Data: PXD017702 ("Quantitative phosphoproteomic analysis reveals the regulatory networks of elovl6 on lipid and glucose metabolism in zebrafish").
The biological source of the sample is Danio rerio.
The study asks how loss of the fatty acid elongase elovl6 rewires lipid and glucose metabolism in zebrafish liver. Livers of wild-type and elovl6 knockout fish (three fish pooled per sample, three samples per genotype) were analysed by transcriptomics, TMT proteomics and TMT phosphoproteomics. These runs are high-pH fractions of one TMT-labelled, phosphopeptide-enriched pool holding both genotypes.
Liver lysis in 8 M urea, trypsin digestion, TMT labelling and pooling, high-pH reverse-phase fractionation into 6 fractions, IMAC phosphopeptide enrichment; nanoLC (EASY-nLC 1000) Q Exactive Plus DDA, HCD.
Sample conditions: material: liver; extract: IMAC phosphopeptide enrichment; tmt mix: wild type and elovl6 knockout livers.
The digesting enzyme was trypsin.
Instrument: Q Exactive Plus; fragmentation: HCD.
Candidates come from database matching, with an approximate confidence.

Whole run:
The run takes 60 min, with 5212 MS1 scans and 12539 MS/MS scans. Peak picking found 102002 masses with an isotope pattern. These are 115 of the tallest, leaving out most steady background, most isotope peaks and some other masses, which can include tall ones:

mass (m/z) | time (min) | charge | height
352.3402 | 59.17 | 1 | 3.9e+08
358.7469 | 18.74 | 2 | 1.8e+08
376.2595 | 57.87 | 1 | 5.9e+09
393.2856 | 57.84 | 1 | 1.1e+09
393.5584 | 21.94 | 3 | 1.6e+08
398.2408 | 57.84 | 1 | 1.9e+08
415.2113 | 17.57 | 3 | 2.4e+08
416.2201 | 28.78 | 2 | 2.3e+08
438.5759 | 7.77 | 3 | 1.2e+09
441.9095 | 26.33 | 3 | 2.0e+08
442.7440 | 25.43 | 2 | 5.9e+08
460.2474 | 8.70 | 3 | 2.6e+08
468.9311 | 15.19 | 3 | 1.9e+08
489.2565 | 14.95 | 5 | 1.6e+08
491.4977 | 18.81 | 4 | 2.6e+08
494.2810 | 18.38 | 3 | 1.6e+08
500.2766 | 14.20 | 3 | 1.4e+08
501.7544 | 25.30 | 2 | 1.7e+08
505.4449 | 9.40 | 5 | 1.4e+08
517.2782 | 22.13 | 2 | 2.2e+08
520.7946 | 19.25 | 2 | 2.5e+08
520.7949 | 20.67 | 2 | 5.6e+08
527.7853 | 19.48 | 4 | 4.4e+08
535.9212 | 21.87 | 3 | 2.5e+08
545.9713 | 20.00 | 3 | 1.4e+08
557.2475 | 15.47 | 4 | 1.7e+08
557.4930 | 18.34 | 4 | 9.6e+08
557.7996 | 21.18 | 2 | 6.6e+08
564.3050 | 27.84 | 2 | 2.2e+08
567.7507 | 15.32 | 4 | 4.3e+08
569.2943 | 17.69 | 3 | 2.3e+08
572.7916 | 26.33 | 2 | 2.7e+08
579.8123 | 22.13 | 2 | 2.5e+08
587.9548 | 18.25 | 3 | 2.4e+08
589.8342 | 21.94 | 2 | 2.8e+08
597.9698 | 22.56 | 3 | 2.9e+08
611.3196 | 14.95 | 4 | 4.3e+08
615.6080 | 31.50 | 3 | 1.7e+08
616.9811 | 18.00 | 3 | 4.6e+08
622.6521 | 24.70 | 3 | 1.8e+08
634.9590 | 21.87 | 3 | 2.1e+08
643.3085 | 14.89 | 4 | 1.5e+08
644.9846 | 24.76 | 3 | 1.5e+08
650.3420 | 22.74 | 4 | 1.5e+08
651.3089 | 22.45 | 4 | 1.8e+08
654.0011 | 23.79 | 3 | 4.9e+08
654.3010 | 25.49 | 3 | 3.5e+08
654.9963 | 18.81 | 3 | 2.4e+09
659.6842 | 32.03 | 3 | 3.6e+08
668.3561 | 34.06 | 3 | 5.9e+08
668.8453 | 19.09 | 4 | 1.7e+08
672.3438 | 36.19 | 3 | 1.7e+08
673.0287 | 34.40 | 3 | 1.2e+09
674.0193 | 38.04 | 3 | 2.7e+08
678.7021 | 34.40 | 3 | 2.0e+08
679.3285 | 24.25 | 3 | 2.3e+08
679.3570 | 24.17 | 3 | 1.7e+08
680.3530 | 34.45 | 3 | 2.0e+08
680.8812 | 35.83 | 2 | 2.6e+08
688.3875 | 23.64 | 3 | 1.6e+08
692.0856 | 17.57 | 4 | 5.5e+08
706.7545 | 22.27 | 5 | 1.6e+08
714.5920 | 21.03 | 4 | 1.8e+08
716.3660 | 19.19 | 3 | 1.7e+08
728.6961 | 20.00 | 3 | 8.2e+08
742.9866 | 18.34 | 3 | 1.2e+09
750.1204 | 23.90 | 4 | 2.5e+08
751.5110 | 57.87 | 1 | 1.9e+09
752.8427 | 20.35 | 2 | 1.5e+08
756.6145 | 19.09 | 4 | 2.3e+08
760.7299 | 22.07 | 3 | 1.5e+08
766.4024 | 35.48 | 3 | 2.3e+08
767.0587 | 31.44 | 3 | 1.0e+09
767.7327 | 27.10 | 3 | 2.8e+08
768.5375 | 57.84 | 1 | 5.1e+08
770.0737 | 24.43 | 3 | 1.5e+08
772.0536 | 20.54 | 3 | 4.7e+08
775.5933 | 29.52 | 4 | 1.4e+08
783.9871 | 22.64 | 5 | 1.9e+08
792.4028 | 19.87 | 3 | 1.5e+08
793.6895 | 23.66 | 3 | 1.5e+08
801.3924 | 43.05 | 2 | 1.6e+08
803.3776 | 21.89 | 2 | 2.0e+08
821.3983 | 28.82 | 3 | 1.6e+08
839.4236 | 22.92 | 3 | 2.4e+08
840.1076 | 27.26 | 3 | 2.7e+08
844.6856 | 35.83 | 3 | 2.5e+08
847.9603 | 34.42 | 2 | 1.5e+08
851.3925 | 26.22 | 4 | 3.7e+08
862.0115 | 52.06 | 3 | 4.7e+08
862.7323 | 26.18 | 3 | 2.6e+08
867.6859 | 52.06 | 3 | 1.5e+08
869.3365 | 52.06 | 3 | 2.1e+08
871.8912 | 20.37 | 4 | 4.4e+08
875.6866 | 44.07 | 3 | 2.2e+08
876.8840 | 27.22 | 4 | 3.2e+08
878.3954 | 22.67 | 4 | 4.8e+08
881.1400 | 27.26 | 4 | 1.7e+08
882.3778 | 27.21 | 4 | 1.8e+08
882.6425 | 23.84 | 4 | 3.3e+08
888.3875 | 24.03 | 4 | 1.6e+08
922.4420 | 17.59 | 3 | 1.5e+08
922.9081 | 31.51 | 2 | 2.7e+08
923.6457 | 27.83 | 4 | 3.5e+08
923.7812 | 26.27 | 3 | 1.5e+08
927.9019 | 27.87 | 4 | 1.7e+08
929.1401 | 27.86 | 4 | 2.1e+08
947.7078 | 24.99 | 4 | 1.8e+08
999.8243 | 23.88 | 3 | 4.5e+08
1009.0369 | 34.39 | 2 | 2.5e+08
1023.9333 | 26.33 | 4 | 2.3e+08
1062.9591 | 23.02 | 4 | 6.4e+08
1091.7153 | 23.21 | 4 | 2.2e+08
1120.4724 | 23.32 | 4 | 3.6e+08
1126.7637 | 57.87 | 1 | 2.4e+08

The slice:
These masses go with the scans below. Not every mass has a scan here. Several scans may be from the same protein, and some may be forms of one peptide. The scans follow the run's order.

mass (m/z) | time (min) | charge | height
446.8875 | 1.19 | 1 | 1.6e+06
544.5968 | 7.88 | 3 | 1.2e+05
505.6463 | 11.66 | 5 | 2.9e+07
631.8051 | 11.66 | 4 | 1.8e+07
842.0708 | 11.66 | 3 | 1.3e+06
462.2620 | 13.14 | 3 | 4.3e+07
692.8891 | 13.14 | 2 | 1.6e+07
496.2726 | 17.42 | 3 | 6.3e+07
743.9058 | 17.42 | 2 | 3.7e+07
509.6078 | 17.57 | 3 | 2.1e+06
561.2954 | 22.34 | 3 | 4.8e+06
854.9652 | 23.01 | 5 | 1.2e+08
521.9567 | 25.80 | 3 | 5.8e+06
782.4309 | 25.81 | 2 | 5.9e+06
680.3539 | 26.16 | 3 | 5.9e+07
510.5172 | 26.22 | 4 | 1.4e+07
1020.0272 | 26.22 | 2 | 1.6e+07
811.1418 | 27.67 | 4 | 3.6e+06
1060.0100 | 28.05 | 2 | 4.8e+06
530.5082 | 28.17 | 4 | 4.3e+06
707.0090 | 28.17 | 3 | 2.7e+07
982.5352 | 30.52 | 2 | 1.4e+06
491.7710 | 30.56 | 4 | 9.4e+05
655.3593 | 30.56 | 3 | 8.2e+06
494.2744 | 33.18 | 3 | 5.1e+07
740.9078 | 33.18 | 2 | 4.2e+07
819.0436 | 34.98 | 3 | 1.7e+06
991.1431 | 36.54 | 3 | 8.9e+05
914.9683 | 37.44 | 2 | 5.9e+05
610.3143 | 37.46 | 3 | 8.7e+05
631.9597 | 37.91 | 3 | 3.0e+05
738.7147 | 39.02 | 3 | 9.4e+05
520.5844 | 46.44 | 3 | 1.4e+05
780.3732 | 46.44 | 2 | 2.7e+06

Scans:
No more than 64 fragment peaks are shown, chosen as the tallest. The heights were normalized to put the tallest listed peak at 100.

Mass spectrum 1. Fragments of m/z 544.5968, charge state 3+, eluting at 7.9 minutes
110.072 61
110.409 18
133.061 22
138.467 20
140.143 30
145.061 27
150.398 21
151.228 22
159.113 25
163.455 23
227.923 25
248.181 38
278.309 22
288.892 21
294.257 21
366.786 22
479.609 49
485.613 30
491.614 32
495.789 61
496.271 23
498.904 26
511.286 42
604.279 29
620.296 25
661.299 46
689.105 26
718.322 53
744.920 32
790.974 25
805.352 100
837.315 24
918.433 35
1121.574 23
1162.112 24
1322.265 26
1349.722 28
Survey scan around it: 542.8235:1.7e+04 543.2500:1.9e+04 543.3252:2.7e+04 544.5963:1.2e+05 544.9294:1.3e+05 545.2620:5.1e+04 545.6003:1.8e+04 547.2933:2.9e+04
Identified fragments: nothing assigned
Suggested sequence: no confident match

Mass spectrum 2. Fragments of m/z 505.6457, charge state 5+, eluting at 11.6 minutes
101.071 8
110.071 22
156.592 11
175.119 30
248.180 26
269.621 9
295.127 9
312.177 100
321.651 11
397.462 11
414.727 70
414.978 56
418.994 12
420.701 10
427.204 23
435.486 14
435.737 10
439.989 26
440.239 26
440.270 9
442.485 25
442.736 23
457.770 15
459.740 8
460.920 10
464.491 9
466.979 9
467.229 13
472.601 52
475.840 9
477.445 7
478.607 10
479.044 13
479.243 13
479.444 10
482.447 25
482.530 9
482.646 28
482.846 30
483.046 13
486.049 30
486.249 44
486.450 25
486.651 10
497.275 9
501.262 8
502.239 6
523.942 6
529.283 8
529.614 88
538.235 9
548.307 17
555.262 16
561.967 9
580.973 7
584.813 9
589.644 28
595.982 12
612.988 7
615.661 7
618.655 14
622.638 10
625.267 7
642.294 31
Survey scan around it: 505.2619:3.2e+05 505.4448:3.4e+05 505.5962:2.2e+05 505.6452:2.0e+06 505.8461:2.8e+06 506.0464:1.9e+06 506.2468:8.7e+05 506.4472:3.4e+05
Identified fragments: {"175.119": "y1 +R", "312.177": "y2 +H", "156.592": "y2^2", "427.204": "y3 +D", "555.262": "y4 +Q", "642.294": "y5 +S", "321.651": "y5^2", "420.701": "y7^2 +PT", "440.270": "b3^2 +(+229.16)-YK(+229.16)E", "548.307": "b5^2 +TD", "460.920": "b7^3 +RE", "538.235": "y4-NH3", "269.621": "y4-NH3^2", "625.267": "y5-NH3", "486.049": "prec-H3PO4^5", "502.239": "prec-NH3^5", "101.071": "imm(Q)", "110.071": "imm(H)", "486.249": "prec-H3PO4^5+i", "486.450": "prec-H3PO4^5+2i", "486.651": "prec-H3PO4^5+3i"}
Suggested sequence: (+229.16)-YK(+229.16)ETDREHS(+79.97)PTSQDHR (0.95)

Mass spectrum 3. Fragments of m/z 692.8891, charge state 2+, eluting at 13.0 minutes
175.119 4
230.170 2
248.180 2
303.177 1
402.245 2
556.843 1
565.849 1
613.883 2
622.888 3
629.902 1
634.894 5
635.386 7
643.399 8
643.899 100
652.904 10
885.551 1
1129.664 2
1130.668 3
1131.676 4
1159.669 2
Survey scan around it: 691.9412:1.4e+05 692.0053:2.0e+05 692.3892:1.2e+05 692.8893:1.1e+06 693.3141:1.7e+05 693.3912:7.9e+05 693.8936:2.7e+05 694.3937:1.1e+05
Identified fragments: {"175.119": "y1 +R", "303.177": "y2 +Q", "402.245": "y3 +V", "885.551": "b4-H3PO4", "556.843": "b6-H3PO4^2", "643.899": "prec-H3PO4^2", "230.170": "cleaved tag"}
Suggested sequence: (+229.16)-NTK(+229.16)T(+79.97)VQR (0.55) or (+229.16)-NT(+79.97)K(+229.16)TVQR (0.40)
Localization is not certain.

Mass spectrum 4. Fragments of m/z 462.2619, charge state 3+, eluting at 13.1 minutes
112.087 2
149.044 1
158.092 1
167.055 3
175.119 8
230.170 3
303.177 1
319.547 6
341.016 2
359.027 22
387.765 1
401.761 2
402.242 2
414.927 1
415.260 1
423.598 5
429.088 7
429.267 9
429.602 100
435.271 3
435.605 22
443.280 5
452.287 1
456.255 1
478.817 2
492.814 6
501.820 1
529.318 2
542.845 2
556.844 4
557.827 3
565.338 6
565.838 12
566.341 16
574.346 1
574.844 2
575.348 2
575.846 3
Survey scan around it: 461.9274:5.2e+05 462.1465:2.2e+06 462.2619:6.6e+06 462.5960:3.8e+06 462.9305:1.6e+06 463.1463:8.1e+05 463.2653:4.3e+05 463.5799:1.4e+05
Identified fragments: {"175.119": "y1 +R", "303.177": "y2 +Q", "402.242": "y3 +V", "401.761": "b3^2 +(+229.16)-NTK(+229.16)", "158.092": "y1-NH3", "443.280": "b4-H3PO4^2", "492.814": "b5-H3PO4^2", "556.844": "b6-H3PO4^2", "429.602": "prec-H3PO4^3", "456.255": "prec-H2O^3", "112.087": "imm(R-NH3)", "230.170": "cleaved tag"}
Suggested sequence: (+229.16)-NTK(+229.16)T(+79.97)VQR (0.85) or (+229.16)-NT(+79.97)K(+229.16)TVQR (0.15)
Localization is not certain.

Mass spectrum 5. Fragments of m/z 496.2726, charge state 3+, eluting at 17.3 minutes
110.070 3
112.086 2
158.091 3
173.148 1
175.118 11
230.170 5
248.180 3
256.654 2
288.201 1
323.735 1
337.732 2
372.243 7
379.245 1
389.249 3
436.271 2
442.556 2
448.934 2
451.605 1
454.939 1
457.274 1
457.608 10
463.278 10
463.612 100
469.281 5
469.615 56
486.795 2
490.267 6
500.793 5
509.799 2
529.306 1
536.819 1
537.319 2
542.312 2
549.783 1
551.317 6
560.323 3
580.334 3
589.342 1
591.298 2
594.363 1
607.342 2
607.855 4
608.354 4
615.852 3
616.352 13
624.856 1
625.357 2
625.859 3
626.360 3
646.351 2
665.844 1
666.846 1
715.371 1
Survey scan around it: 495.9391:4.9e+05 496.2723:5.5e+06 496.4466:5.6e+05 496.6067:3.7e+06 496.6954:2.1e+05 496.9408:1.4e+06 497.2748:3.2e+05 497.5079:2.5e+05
Identified fragments: {"175.118": "y1 +R", "288.201": "y2 +L", "389.249": "y3 +T", "646.351": "y5 +QE", "337.732": "b2^2 +(+229.16)-SK(+229.16)", "549.783": "b5^2 +S(+79.97)QE", "158.091": "y1-NH3", "715.371": "y6-H3PO4", "536.819": "y7-H3PO4^2", "372.243": "b3-H3PO4^2", "436.271": "b4-H3PO4^2", "500.793": "b5-H3PO4^2", "551.317": "b6-H3PO4^2", "591.298": "b6-H2O^2", "607.855": "b7-H3PO4^2", "463.612": "prec-H3PO4^3", "490.267": "prec-H2O^3", "112.086": "imm(R-NH3)", "230.170": "cleaved tag", "537.319": "y7-H3PO4^2+i", "608.354": "b7-H3PO4^2+i"}
Suggested sequence: (+229.16)-SK(+229.16)S(+79.97)QETLR (0.98)

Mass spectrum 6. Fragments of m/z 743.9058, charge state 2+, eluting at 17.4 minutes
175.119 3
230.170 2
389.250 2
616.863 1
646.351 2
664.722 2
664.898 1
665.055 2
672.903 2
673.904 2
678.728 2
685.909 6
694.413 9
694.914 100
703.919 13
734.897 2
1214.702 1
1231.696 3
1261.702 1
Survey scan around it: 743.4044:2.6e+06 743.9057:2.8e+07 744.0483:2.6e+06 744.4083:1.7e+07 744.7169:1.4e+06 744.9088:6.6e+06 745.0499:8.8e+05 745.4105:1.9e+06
Same neutral mass as scan 5, in a different charge state and at about the same time. A modification may sit on another residue here, which would move the fragments between the two sites. Recurring here: scan 5's y1, y3 and y5.
Identified fragments: {"175.119": "y1 +R", "389.250": "y3 +TL", "646.351": "y5 +QE", "1214.702": "b7-H3PO4", "694.914": "prec-H3PO4^2", "734.897": "prec-H2O^2", "230.170": "cleaved tag"}
Suggested sequence: (+229.16)-S(+79.97)K(+229.16)SQETLR (0.50) or (+229.16)-SK(+229.16)S(+79.97)QETLR (0.35)
Localization is not certain.

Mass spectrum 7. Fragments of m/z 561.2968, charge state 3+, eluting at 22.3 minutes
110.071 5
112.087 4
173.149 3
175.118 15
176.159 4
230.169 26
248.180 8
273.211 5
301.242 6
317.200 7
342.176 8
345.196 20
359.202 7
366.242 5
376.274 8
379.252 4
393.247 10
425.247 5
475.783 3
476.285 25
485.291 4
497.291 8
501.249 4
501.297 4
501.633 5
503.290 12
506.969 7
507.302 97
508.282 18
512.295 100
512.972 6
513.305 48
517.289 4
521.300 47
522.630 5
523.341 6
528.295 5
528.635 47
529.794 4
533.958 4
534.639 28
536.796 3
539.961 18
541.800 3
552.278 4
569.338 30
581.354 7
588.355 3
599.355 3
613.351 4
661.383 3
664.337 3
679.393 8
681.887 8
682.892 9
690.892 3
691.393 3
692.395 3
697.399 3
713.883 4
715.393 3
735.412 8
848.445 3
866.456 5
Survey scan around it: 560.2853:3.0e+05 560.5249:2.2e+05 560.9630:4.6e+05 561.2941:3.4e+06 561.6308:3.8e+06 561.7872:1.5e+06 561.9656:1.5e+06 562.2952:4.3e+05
Identified fragments: {"175.118": "y1 +R", "359.202": "y3 +PS", "569.338": "y5 +PL", "345.196": "b1 +(+229.16)-D", "425.247": "b3^2 +M(+15.99)K(+229.16)", "342.176": "y3-NH3", "735.412": "y7-H3PO4", "508.282": "b5-H3PO4^2", "613.351": "b7-H3PO4^2", "317.200": "a1", "528.635": "prec-H3PO4^3", "539.961": "prec-CH4SO^3", "112.087": "imm(R-NH3)", "230.169": "cleaved tag"}
Suggested sequence: (+229.16)-DM(+15.99)K(+229.16)PS(+79.97)PLPSR (0.98)

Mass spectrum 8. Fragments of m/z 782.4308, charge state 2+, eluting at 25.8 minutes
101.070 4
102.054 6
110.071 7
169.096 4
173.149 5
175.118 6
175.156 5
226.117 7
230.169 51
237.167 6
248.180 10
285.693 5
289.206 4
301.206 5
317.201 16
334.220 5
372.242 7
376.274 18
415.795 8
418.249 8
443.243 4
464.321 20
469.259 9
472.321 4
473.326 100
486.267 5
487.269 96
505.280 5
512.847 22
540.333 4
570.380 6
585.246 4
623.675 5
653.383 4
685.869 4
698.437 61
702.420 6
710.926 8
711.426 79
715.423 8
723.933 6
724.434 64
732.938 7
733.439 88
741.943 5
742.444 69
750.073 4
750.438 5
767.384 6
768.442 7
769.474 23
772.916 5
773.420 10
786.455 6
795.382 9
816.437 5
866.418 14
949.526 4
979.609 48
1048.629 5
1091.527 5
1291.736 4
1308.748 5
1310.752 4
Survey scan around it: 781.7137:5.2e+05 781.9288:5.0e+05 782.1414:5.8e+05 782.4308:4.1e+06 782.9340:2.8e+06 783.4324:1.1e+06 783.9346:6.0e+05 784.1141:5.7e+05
Identified fragments: {"376.274": "y1 +K(+229.16)", "473.326": "y2 +P", "698.437": "y4 +PQ", "769.474": "y5 +A", "979.609": "y7 +PI", "317.201": "b1 +(+229.16)-S", "418.249": "b2 +T", "585.246": "b3 +S(+79.97)", "795.382": "b5 +PI", "866.418": "b6 +A", "1091.527": "b8 +PQ", "1048.629": "y8-H3PO4", "487.269": "b3-H3PO4", "768.442": "b6-H3PO4", "289.206": "a1", "767.384": "a5", "733.439": "prec-H3PO4^2", "773.420": "prec-H2O^2", "169.096": "AP internal", "226.117": "PQ internal", "101.070": "imm(Q)", "230.169": "cleaved tag"}
Suggested sequence: (+229.16)-STS(+79.97)PIAPQPK(+229.16) (0.99)

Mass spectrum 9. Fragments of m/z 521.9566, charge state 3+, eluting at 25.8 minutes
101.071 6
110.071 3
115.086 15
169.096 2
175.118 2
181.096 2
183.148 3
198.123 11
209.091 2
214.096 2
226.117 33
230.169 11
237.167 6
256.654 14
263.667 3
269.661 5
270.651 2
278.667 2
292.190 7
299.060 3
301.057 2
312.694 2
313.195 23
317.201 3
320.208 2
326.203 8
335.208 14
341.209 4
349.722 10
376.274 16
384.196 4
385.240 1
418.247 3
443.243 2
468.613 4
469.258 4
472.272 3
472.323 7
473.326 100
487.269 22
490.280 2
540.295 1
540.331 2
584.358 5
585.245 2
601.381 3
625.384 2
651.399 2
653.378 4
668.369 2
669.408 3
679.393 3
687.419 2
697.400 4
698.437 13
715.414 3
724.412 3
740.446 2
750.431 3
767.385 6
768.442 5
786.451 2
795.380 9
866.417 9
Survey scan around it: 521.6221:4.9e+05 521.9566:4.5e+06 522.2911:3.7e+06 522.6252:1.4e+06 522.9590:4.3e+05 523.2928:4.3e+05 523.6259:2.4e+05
The same neutral mass as scan 8, at another charge and at about the same time. The peaks in common include scan 8's b1, b2, b3, b5, b6, y1, y2 and y4.
Identified fragments: {"376.274": "y1 +K(+229.16)", "473.326": "y2 +P", "237.167": "y2^2", "601.381": "y3 +Q", "698.437": "y4 +P", "349.722": "y4^2", "385.240": "y5^2 +A", "317.201": "b1 +(+229.16)-S", "418.247": "b2 +T", "585.245": "b3 +S(+79.97)", "795.380": "b5 +PI", "866.417": "b6 +A", "584.358": "y3-NH3", "341.209": "y4-NH3^2", "487.269": "b3-H3PO4", "697.400": "b5-H3PO4", "768.442": "b6-H3PO4", "767.385": "a5", "169.096": "AP internal", "198.123": "PQ-CO internal", "226.117": "PQ internal", "101.071": "imm(Q)", "230.169": "cleaved tag"}
Suggested sequence: (+229.16)-STS(+79.97)PIAPQPK(+229.16) (0.98)

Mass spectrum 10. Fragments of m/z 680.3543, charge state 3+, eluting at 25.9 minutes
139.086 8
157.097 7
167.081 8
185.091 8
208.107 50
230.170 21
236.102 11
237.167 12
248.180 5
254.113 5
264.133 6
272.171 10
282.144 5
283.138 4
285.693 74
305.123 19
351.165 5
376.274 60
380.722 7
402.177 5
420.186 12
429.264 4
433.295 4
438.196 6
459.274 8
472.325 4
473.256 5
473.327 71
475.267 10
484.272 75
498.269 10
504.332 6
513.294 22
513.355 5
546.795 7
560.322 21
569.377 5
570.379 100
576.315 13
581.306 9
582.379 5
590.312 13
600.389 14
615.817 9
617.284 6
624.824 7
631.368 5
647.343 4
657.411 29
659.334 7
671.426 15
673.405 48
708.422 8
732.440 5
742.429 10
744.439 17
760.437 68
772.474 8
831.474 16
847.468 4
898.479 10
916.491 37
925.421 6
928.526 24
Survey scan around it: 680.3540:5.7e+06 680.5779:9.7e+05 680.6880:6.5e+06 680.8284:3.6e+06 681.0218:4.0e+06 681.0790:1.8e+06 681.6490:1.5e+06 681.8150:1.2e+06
Identified fragments: {"376.274": "y1 +K(+229.16)", "473.327": "y2 +P", "237.167": "y2^2", "570.379": "y3 +P", "285.693": "y3^2", "657.411": "y4 +S", "744.439": "y5 +S", "831.474": "y6 +S", "928.526": "y7 +P", "513.294": "y8^2 +P", "459.274": "b2 +(+229.16)-TQ", "560.322": "b3 +T", "673.405": "b4 +L", "760.437": "b5 +S", "847.468": "b6 +S", "742.429": "b5-H2O", "916.491": "b7-H3PO4", "732.440": "a5", "157.097": "PS-CO internal", "167.081": "PS-H2O internal", "185.091": "PS internal", "264.133": "PPS-H2O internal", "282.144": "PPS internal", "230.170": "cleaved tag"}
Suggested sequence: (+229.16)-TQTLSSS(+79.97)PPSSSPPK(+229.16) (0.98)

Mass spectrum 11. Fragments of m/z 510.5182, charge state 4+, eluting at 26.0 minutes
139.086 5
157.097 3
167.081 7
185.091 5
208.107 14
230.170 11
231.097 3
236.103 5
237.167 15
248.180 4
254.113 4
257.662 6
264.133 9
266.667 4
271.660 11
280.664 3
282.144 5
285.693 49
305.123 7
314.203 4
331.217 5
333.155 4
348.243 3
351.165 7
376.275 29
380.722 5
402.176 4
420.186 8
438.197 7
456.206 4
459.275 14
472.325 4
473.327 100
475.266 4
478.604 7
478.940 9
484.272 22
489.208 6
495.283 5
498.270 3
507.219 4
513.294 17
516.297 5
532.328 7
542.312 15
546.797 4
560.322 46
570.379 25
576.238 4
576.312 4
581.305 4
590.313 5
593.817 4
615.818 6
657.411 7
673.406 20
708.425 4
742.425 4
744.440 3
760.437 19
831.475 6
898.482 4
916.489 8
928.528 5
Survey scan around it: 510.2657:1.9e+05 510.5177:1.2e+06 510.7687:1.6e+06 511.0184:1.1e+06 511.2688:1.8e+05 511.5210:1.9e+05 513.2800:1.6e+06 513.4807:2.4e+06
Same neutral mass as scan 10, at another charge and at about the same time. Shared peaks include that scan's y2^2, y3, y3^2, y4, y5, y6, y7 and y8^2.
Identified fragments: {"376.275": "y1 +K(+229.16)", "473.327": "y2 +P", "237.167": "y2^2", "570.379": "y3 +P", "285.693": "y3^2", "657.411": "y4 +S", "744.440": "y5 +S", "831.475": "y6 +S", "928.528": "y7 +P", "513.294": "y8^2 +P", "331.217": "b1 +(+229.16)-T", "459.275": "b2 +Q", "560.322": "b3 +T", "673.406": "b4 +L", "760.437": "b5 +S", "542.312": "b3-H2O", "742.425": "b5-H2O", "916.489": "b7-H3PO4", "532.328": "a3", "157.097": "PS-CO internal", "167.081": "PS-H2O internal", "185.091": "PS internal", "264.133": "PPS-H2O internal", "282.144": "PPS internal", "456.206": "PPSSS internal", "230.170": "cleaved tag"}
Suggested sequence: (+229.16)-TQTLSSS(+79.97)PPSSSPPK(+229.16) (0.85) or (+229.16)-TQTLSS(+79.97)SPPSSSPPK(+229.16) (0.10)
Localization is not certain.

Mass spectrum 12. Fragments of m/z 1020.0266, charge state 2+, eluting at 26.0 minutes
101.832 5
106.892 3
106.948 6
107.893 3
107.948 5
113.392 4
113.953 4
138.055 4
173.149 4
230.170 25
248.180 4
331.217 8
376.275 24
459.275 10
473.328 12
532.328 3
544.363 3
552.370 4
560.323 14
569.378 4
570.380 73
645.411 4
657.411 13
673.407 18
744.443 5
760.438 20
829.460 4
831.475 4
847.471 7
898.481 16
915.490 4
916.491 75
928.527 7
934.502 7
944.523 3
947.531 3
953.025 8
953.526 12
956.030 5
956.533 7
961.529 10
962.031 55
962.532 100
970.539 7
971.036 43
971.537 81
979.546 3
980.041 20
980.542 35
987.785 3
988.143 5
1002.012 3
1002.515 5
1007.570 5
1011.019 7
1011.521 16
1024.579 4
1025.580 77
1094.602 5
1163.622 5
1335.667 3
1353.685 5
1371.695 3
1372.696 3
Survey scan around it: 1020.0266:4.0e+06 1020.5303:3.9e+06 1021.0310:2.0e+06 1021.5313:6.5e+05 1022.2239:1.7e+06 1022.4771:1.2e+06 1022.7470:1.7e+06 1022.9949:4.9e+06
The same neutral mass as scan 10, at another charge and at about the same time. The peaks in common include that scan's b6, y1, y2, y3, y4, y5, y6 and y7.
Identified fragments: {"376.275": "y1 +K(+229.16)", "473.328": "y2 +P", "570.380": "y3 +P", "657.411": "y4 +S", "744.443": "y5 +S", "831.475": "y6 +S", "928.527": "y7 +P", "1025.580": "y8 +P", "331.217": "b1 +(+229.16)-T", "459.275": "b2 +Q", "560.323": "b3 +T", "673.407": "b4 +L", "760.438": "b5 +S", "847.471": "b6 +S", "552.370": "y3-H2O", "1007.570": "y8-H2O", "1094.602": "y9-H3PO4", "829.460": "b6-H2O", "916.491": "b7-H3PO4", "1371.695": "b12-H3PO4", "532.328": "a3", "645.411": "a4", "971.036": "prec-H3PO4^2", "1011.019": "prec-H2O^2", "230.170": "cleaved tag", "971.537": "prec-H3PO4^2+i", "1011.521": "prec-H2O^2+i", "1372.696": "b12-H3PO4+i"}
Suggested sequence: (+229.16)-TQTLSSS(+79.97)PPSSSPPK(+229.16) (0.99)

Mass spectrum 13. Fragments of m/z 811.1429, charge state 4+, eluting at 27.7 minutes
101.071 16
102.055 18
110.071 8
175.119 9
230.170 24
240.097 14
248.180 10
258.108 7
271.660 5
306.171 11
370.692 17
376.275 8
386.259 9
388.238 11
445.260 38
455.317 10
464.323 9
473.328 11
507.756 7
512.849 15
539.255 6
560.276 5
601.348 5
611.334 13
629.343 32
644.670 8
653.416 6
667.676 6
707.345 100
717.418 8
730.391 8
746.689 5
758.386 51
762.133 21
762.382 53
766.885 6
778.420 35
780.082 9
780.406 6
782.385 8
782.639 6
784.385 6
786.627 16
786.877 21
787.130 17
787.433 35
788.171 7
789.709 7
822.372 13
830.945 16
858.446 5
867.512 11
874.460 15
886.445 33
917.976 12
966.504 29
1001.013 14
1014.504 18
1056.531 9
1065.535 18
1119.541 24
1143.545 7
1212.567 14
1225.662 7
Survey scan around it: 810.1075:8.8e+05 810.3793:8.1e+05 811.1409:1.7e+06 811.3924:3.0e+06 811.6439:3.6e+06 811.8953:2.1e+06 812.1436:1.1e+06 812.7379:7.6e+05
Identified fragments: {"175.119": "y1 +R", "539.255": "y4 +SYN", "707.345": "y6 +PA", "822.372": "y7 +D", "1119.541": "y10 +PTV", "560.276": "y10^2", "787.433": "y12^2 +PK(+229.16)", "830.945": "y13^2 +S", "874.460": "y14^2 +S", "917.976": "y15^2 +S", "966.504": "y16^2 +P", "644.670": "y16^3", "388.238": "b2 +(+229.16)-SA", "445.260": "b3 +G", "629.343": "b5 +PS", "758.386": "b6 +E", "886.445": "b7 +Q", "1014.504": "b8 +Q", "1143.545": "b9 +E", "730.391": "y11-NH3^2", "778.420": "y12-H2O^2", "1001.013": "y17-H3PO4^2", "1065.535": "y18-H3PO4^2", "611.334": "b5-H2O", "1212.567": "b10-H3PO4", "601.348": "a5", "858.446": "a7", "240.097": "EQ-H2O internal", "258.108": "EQ internal", "455.317": "PK(+229.16) internal", "653.416": "PK(+229.16)PT internal", "867.512": "PK(+229.16)PTVD internal", "101.071": "imm(Q)", "102.055": "imm(E)", "230.170": "cleaved tag"}
Suggested sequence: (+229.16)-SAGPSEQQES(+79.97)PSSSPK(+229.16)PTVDPASYNR (0.99)

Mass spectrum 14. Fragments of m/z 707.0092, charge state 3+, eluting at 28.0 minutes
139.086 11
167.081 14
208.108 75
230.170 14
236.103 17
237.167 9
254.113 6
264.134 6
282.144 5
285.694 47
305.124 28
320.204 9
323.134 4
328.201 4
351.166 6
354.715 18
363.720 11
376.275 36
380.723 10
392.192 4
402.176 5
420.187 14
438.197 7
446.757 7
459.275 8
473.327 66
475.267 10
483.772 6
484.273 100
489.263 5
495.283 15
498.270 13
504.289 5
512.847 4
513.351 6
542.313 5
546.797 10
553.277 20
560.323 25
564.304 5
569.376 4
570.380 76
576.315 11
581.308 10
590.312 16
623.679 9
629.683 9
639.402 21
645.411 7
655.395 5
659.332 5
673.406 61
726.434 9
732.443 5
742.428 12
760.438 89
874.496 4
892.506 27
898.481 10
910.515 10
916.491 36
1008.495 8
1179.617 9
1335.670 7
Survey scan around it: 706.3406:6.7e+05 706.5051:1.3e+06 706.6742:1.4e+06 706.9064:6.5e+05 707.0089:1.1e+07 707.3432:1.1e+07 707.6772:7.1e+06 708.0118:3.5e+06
Against scan 11, this peptide measures about 79.96 Da heavier. Shared peaks include scan 11's b3, b4, b5, y1, y2, y2^2, y3 and y3^2. Shifted by that mass, divided by the ion's charge: scan 11's y7 to 1008.495, y8^2 to 553.277.
Identified fragments: {"376.275": "y1 +K(+229.16)", "473.327": "y2 +P", "237.167": "y2^2", "570.380": "y3 +P", "285.694": "y3^2", "1008.495": "y7", "553.277": "y8^2 +P", "459.275": "b2 +(+229.16)-TQ", "560.323": "b3 +T", "673.406": "b4 +L", "760.438": "b5 +S", "639.402": "y4-H3PO4", "320.204": "y4-H3PO4^2", "726.434": "y5-H3PO4", "363.720": "y5-H3PO4^2", "910.515": "y7-H3PO4", "504.289": "y8-H3PO4^2", "542.313": "b3-H2O", "655.395": "b4-H2O", "742.428": "b5-H2O", "916.491": "b7-H3PO4", "645.411": "a4", "732.443": "a5", "264.134": "PPS-H2O internal", "282.144": "PPS internal", "230.170": "cleaved tag"}
Suggested sequence: (+229.16)-TQTLSSS(+79.97)PPSSS(+79.97)PPK(+229.16) (0.90) or (+229.16)-TQTLSS(+79.97)SPPSSS(+79.97)PPK(+229.16) (0.10)
Localization is not certain.

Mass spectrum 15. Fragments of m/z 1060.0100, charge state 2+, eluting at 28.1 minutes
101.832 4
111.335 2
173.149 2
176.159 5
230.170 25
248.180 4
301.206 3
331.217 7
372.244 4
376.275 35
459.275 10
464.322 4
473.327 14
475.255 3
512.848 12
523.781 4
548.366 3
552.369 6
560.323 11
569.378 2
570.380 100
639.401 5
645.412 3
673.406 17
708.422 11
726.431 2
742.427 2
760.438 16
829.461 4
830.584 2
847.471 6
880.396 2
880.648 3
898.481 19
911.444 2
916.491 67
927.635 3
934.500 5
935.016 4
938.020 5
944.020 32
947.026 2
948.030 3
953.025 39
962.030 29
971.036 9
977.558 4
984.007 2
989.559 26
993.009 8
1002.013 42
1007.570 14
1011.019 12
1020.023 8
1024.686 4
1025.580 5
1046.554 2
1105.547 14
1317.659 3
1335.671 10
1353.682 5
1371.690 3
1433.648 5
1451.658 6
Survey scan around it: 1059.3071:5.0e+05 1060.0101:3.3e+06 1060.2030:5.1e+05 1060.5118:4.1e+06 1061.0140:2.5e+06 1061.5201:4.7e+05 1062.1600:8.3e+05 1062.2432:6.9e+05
Same neutral mass as scan 14, at another charge and at about the same time. The peaks in common include that scan's b2, b3, b4, b5, y1, y2 and y3.
Identified fragments: {"376.275": "y1 +K(+229.16)", "473.327": "y2 +P", "570.380": "y3 +P", "911.444": "y6 +SSS(+79.97)", "1105.547": "y8 +PP", "331.217": "b1 +(+229.16)-T", "459.275": "b2 +Q", "560.323": "b3 +T", "673.406": "b4 +L", "760.438": "b5 +S", "847.471": "b6 +S", "552.369": "y3-H2O", "639.401": "y4-H3PO4", "726.431": "y5-H3PO4", "1007.570": "y8-H3PO4", "742.427": "b5-H2O", "829.461": "b6-H2O", "916.491": "b7-H3PO4", "1451.658": "b12-H3PO4", "645.412": "a4", "1011.019": "prec-H3PO4^2", "230.170": "cleaved tag"}
Suggested sequence: (+229.16)-TQTLSSS(+79.97)PPSSS(+79.97)PPK(+229.16) (0.95)

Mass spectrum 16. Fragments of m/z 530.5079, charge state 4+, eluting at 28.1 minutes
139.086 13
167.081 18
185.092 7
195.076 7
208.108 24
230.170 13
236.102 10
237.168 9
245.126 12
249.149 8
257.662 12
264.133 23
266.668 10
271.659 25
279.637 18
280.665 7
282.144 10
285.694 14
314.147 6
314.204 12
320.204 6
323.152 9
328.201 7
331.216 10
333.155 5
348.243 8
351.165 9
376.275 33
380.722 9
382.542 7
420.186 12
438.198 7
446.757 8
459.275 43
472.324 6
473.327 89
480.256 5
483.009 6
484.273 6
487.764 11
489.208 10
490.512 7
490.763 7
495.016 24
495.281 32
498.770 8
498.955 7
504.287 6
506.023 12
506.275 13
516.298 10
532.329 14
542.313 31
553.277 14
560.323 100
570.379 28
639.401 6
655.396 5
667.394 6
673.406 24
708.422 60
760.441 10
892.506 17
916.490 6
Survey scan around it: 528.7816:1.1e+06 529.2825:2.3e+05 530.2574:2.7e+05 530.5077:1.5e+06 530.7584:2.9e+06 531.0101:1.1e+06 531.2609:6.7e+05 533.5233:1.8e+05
Same neutral mass as scan 15, in a different charge state and at about the same time. Shared peaks include scan 15's b1, b2, b3, b4, b5, y1, y2 and y3.
Identified fragments: {"376.275": "y1 +K(+229.16)", "473.327": "y2 +P", "237.168": "y2^2", "570.379": "y3 +P", "285.694": "y3^2", "553.277": "y8^2", "331.216": "b1 +(+229.16)-T", "459.275": "b2 +Q", "560.323": "b3 +T", "673.406": "b4 +L", "760.441": "b5 +S", "639.401": "y4-H3PO4", "320.204": "y4-H3PO4^2", "504.287": "y8-H3PO4^2", "542.313": "b3-H2O", "655.396": "b4-H2O", "916.490": "b7-H3PO4", "532.329": "a3", "167.081": "PS-H2O internal", "185.092": "PS internal", "264.133": "PPS-H2O internal", "282.144": "PPS internal", "230.170": "cleaved tag"}
Suggested sequence: (+229.16)-TQTLSSS(+79.97)PPSSS(+79.97)PPK(+229.16) (0.75) or (+229.16)-TQTLSS(+79.97)SPPSSS(+79.97)PPK(+229.16) (0.15)
Localization is not certain.

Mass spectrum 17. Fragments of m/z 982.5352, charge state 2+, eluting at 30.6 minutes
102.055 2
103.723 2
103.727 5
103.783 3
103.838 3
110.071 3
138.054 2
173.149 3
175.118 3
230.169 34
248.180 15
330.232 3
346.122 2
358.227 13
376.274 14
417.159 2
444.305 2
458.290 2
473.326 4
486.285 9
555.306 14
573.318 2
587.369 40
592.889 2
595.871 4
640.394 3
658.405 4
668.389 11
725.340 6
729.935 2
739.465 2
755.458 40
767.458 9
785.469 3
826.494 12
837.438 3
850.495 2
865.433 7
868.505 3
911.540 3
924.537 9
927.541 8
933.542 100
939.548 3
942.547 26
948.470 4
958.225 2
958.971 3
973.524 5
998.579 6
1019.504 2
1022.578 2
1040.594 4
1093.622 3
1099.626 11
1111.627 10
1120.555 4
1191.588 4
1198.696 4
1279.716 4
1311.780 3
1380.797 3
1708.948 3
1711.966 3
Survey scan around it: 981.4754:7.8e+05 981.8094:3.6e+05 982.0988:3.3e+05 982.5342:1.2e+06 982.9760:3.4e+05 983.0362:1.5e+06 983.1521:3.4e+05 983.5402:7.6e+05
Identified fragments: {"376.274": "y1 +K(+229.16)", "587.369": "y3 +PN", "658.405": "y4 +A", "755.458": "y5 +P", "826.494": "y6 +A", "927.541": "y7 +T", "998.579": "y8 +A", "1099.626": "y9 +T", "1198.696": "y10 +V", "1311.780": "y11 +L", "358.227": "b1 +(+229.16)-Q", "486.285": "b2 +Q", "865.433": "b5 +S(+79.97)LV", "640.394": "y4-H2O", "1380.797": "y12-H3PO4", "555.306": "b3-H3PO4", "668.389": "b4-H3PO4", "767.458": "b5-H3PO4", "868.505": "b6-H3PO4", "948.470": "b6-H2O", "939.548": "b7-H3PO4", "1019.504": "b7-H2O", "1040.594": "b8-H3PO4", "1120.555": "b8-H2O", "1111.627": "b9-H3PO4", "1191.588": "b9-H2O", "1279.716": "b11-H3PO4", "330.232": "a1", "458.290": "a2", "837.438": "a5", "933.542": "prec-H3PO4^2", "973.524": "prec-H2O^2", "230.169": "cleaved tag"}
Suggested sequence: (+229.16)-QQS(+79.97)LVTATAPAPNK(+229.16) (0.99)

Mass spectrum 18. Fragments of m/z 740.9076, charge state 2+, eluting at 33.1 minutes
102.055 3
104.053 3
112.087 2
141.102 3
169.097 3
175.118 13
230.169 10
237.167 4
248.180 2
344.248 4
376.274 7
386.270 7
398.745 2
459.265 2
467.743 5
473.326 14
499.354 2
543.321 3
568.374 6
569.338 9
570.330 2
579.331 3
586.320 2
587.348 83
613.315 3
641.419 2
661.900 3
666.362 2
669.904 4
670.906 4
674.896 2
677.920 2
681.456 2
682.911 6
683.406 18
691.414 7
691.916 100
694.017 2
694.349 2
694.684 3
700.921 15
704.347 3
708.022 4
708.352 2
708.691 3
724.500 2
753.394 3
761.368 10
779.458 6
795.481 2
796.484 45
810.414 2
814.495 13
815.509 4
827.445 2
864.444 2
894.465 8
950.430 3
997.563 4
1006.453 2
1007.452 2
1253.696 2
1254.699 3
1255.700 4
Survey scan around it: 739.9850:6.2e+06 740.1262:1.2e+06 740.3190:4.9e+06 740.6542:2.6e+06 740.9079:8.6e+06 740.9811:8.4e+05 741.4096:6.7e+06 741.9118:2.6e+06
Identified fragments: {"175.118": "y1 +R", "587.348": "y5", "386.270": "b1 +(+229.16)-R", "499.354": "b2 +L", "894.465": "b5 +S(+79.97)ID", "569.338": "y5-H2O", "997.563": "y9-H3PO4", "568.374": "b3-H3PO4", "681.456": "b4-H3PO4", "796.484": "b5-H3PO4", "398.745": "b5-H3PO4^2", "691.916": "prec-H3PO4^2", "112.087": "imm(R-NH3)", "230.169": "cleaved tag"}
Suggested sequence: (+229.16)-RLS(+79.97)IDPTLTR (0.99)

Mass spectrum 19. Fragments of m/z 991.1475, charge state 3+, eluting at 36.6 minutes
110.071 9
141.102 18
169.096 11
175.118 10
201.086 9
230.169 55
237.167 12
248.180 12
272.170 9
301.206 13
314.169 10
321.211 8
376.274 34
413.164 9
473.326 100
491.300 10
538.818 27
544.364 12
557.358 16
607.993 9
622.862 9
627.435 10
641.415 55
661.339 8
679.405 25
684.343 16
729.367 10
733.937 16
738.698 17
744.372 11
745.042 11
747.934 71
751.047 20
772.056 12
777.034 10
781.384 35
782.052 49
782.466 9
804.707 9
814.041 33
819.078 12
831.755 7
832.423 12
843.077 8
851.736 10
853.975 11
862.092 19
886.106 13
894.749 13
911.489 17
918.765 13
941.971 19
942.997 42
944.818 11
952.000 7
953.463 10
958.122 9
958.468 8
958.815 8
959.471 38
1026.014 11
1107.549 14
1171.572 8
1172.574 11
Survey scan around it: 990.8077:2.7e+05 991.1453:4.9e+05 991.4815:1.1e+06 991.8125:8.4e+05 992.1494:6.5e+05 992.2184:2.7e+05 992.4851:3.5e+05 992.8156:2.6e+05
Identified fragments: {"538.818": "b6^2", "622.862": "b8^2 +PA", "679.405": "b9^2 +L", "747.934": "b10^2 +H", "853.975": "b12^2 +PD", "911.489": "b13^2 +D", "1026.014": "b15-H3PO4^2", "1107.549": "b16-H3PO4^2", "1171.572": "b17-H3PO4^2", "491.300": "a3", "110.071": "imm(H)", "230.169": "cleaved tag"}
Suggested sequence: (+229.16)-STTEAK(+229.16)PALHPDDC(+57.02)S(+79.97)YQIEAIS (0.65)

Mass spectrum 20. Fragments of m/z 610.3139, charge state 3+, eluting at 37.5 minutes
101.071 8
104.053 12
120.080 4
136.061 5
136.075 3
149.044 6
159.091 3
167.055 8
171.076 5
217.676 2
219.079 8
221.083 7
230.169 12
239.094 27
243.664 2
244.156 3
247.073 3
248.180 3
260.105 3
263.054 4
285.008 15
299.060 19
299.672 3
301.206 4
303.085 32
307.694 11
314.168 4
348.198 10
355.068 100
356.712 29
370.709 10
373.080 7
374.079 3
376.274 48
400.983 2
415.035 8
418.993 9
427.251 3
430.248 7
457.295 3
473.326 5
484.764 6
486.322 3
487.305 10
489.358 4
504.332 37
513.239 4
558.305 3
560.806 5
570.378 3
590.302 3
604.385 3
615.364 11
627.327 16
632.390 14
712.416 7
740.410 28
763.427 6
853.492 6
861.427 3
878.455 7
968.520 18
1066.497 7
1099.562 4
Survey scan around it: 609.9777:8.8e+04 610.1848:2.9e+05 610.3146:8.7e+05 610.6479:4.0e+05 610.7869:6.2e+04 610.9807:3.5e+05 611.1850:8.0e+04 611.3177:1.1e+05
Identified fragments: {"376.274": "y1 +K(+229.16)", "504.332": "y2 +Q", "632.390": "y3 +Q", "763.427": "y4 +M", "878.455": "y5 +D", "301.206": "b1 +(+229.16)-A", "430.248": "b2 +E", "558.305": "b3 +Q", "1066.497": "b7", "486.322": "y2-H2O", "487.305": "y2-NH3", "244.156": "y2-NH3^2", "615.364": "y3-NH3", "861.427": "y5-NH3", "627.327": "b4-H3PO4", "740.410": "b5-H3PO4", "853.492": "b6-H3PO4", "968.520": "b7-H3PO4", "1099.562": "b8-H3PO4", "101.071": "imm(Q)", "104.053": "imm(M)", "230.169": "cleaved tag"}
Suggested sequence: (+229.16)-AEQS(+79.97)LLDMQQK(+229.16) (0.99)

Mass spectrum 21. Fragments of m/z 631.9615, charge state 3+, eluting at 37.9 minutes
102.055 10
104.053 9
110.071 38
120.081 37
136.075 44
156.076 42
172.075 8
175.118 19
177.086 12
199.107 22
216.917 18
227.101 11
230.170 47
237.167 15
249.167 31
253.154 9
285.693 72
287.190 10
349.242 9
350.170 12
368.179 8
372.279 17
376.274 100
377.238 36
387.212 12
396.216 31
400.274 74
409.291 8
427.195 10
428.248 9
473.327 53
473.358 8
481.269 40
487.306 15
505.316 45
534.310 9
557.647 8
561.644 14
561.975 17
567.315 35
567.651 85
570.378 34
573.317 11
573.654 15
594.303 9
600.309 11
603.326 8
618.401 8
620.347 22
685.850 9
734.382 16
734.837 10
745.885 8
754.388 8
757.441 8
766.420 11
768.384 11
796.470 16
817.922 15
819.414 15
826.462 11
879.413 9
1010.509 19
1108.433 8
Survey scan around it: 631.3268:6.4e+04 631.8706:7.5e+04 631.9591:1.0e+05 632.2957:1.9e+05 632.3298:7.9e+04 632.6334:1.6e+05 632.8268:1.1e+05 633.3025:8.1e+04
Identified fragments: {"376.274": "y1 +K(+229.16)", "505.316": "y2 +E", "620.347": "y3 +D", "734.382": "y4 +N", "377.238": "b1 +(+229.16)-F", "603.326": "b3 +PE", "487.306": "y2-H2O", "819.414": "b5-H3PO4", "349.242": "a1", "102.055": "imm(E)", "120.081": "imm(F)", "230.170": "cleaved tag"}
Suggested sequence: (+229.16)-FPES(+79.97)FNENDEK(+229.16) (0.95)

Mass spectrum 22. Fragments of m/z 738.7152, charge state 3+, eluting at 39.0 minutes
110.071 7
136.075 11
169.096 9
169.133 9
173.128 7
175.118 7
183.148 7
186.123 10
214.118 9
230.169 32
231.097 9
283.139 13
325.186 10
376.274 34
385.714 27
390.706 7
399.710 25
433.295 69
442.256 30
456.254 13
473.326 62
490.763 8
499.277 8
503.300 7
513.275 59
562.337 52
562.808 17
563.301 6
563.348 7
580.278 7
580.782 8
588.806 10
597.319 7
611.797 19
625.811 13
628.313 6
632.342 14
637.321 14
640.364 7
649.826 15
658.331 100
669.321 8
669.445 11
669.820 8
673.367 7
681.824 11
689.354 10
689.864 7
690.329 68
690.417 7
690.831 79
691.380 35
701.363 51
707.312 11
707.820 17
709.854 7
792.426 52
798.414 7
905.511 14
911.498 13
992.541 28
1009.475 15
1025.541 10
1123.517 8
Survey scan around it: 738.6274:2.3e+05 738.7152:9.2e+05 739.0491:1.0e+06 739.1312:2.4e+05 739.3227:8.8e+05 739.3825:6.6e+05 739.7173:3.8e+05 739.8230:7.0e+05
Identified fragments: {"376.274": "y1 +K(+229.16)", "433.295": "y2 +G", "562.337": "y3 +E", "691.380": "y4 +E", "792.426": "y5 +T", "905.511": "y6 +L", "992.541": "y7 +S", "503.300": "b3 +(+229.16)-ATT", "632.342": "b4 +E", "1009.475": "b7 +S(+79.97)PL", "1123.517": "b8 +N", "673.367": "y4-H2O", "701.363": "b5-H3PO4", "798.414": "b6-H3PO4", "911.498": "b7-H3PO4", "1025.541": "b8-H3PO4", "325.186": "PLN internal", "230.169": "cleaved tag"}
Suggested sequence: (+229.16)-ATTES(+79.97)PLNVSLTEEGK(+229.16) (0.99)

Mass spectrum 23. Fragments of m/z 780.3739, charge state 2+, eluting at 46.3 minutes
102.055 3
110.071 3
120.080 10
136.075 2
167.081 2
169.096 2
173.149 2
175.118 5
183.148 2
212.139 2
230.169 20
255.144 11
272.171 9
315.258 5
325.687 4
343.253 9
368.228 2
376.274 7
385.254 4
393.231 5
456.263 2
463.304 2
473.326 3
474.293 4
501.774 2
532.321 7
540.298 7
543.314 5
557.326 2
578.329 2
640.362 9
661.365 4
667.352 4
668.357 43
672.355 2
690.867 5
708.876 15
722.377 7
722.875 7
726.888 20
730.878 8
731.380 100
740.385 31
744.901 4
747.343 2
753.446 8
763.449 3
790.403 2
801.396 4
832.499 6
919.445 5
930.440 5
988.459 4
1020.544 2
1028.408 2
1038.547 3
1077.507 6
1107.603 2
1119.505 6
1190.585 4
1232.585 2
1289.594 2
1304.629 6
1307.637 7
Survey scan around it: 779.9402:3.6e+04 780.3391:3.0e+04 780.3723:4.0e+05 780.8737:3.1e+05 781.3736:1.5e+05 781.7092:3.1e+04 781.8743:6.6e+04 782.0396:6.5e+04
Identified fragments: {"175.118": "y1 +R", "272.171": "y2 +P", "385.254": "y3 +L", "532.321": "y4 +F", "661.365": "y5 +E", "790.403": "y6 +E", "919.445": "y7 +E", "343.253": "b1 +(+229.16)-L", "474.293": "b2 +M", "1028.408": "b6", "255.144": "y2-NH3", "368.228": "y3-NH3", "1119.505": "y9-H3PO4", "543.314": "b3-H3PO4", "672.355": "b4-H3PO4", "801.396": "b5-H3PO4", "930.440": "b6-H3PO4", "1077.507": "b7-H3PO4", "1190.585": "b8-H3PO4", "315.258": "a1", "731.380": "prec-H3PO4^2", "102.055": "imm(E)", "120.080": "imm(F)", "230.169": "cleaved tag"}
Suggested sequence: (+229.16)-LMS(+79.97)EEEFLPR (0.99)

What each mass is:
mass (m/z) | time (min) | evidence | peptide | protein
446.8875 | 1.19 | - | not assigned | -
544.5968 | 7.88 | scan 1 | not assigned | -
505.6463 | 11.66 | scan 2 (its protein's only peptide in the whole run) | (+229.16)-YK(+229.16)ETDREHS(+79.97)PTSQDHR | fip1l1a (rests on one peptide)
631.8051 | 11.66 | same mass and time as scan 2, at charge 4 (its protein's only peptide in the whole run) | (+229.16)-YK(+229.16)ETDREHS(+79.97)PTSQDHR | fip1l1a (rests on one peptide)
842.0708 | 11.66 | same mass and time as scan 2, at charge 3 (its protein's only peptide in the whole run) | (+229.16)-YK(+229.16)ETDREHS(+79.97)PTSQDHR | fip1l1a (rests on one peptide)
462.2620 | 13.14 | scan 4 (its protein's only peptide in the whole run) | (+229.16)-NTK(+229.16)T(+79.97)VQR (site uncertain) | slkb (rests on one peptide)
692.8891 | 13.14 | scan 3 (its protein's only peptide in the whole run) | (+229.16)-NTK(+229.16)T(+79.97)VQR (site uncertain) | slkb (rests on one peptide)
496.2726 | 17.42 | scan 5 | (+229.16)-SK(+229.16)S(+79.97)QETLR | synj1
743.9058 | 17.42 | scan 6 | (+229.16)-S(+79.97)K(+229.16)SQETLR (site uncertain) | synj1
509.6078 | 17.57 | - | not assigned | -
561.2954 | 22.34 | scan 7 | (+229.16)-DM(+15.99)K(+229.16)PS(+79.97)PLPSR | arhgap25
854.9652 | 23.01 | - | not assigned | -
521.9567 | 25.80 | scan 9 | (+229.16)-STS(+79.97)PIAPQPK(+229.16) | mlxipl
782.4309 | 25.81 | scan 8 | (+229.16)-STS(+79.97)PIAPQPK(+229.16) | mlxipl
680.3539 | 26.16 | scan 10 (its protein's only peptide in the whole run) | (+229.16)-TQTLSSS(+79.97)PPSSSPPK(+229.16) | fam120c (rests on one peptide)
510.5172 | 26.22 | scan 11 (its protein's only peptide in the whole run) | (+229.16)-TQTLSSS(+79.97)PPSSSPPK(+229.16) (site uncertain) | fam120c (rests on one peptide)
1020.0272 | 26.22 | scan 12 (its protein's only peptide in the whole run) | (+229.16)-TQTLSSS(+79.97)PPSSSPPK(+229.16) | fam120c (rests on one peptide)
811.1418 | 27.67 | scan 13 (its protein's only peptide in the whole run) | (+229.16)-SAGPSEQQES(+79.97)PSSSPK(+229.16)PTVDPASYNR | ngef (rests on one peptide)
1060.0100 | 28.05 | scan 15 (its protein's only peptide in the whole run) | (+229.16)-TQTLSSS(+79.97)PPSSS(+79.97)PPK(+229.16) | fam120c (rests on one peptide)
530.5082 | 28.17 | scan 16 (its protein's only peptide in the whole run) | (+229.16)-TQTLSSS(+79.97)PPSSS(+79.97)PPK(+229.16) (site uncertain) | fam120c (rests on one peptide)
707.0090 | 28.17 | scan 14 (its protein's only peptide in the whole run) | (+229.16)-TQTLSSS(+79.97)PPSSS(+79.97)PPK(+229.16) (site uncertain) | fam120c (rests on one peptide)
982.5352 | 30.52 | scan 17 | (+229.16)-QQS(+79.97)LVTATAPAPNK(+229.16) | synj1
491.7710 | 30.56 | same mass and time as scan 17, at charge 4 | (+229.16)-QQS(+79.97)LVTATAPAPNK(+229.16) | synj1
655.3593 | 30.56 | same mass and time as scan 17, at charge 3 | (+229.16)-QQS(+79.97)LVTATAPAPNK(+229.16) | synj1
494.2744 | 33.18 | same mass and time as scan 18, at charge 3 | (+229.16)-RLS(+79.97)IDPTLTR | mlxipl
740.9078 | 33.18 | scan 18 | (+229.16)-RLS(+79.97)IDPTLTR | mlxipl
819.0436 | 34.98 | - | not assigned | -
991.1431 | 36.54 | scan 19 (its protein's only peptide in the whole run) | (+229.16)-STTEAK(+229.16)PALHPDDC(+57.02)S(+79.97)YQIEAIS (uncertain) | atp13a3, if the peptide is right (rests on one peptide)
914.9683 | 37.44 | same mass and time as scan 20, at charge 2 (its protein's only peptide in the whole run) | (+229.16)-AEQS(+79.97)LLDMQQK(+229.16) | stim1b (rests on one peptide)
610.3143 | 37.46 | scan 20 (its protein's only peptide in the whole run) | (+229.16)-AEQS(+79.97)LLDMQQK(+229.16) | stim1b (rests on one peptide)
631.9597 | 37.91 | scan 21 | (+229.16)-FPES(+79.97)FNENDEK(+229.16) | arhgap25
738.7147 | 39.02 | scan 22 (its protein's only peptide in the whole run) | (+229.16)-ATTES(+79.97)PLNVSLTEEGK(+229.16) | tprb (rests on one peptide)
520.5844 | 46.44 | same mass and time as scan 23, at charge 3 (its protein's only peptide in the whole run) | (+229.16)-LMS(+79.97)EEEFLPR | map3k4 (rests on one peptide)
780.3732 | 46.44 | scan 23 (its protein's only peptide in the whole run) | (+229.16)-LMS(+79.97)EEEFLPR | map3k4 (rests on one peptide)

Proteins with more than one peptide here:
- Scans 5, 6 and 17: 2 peptides of Synaptojanin-1 (synj1, A0A8M2B1N6). These scans cover residues 1438-1445 and 1512-1525 of its 1610 residues.
- Scans 7 and 21: 2 peptides of Rho GTPase-activating protein 25 isoform X1 (arhgap25, A0AC58JJU4). These scans cover residues 357-366 and 465-475 of its 647 residues.
- Scans 8, 9 and 18: 2 peptides of Carbohydrate-responsive element-binding protein-like (mlxipl, A0A0R5P9V6). These scans cover residues 98-107 and 590-599 of its 913 residues.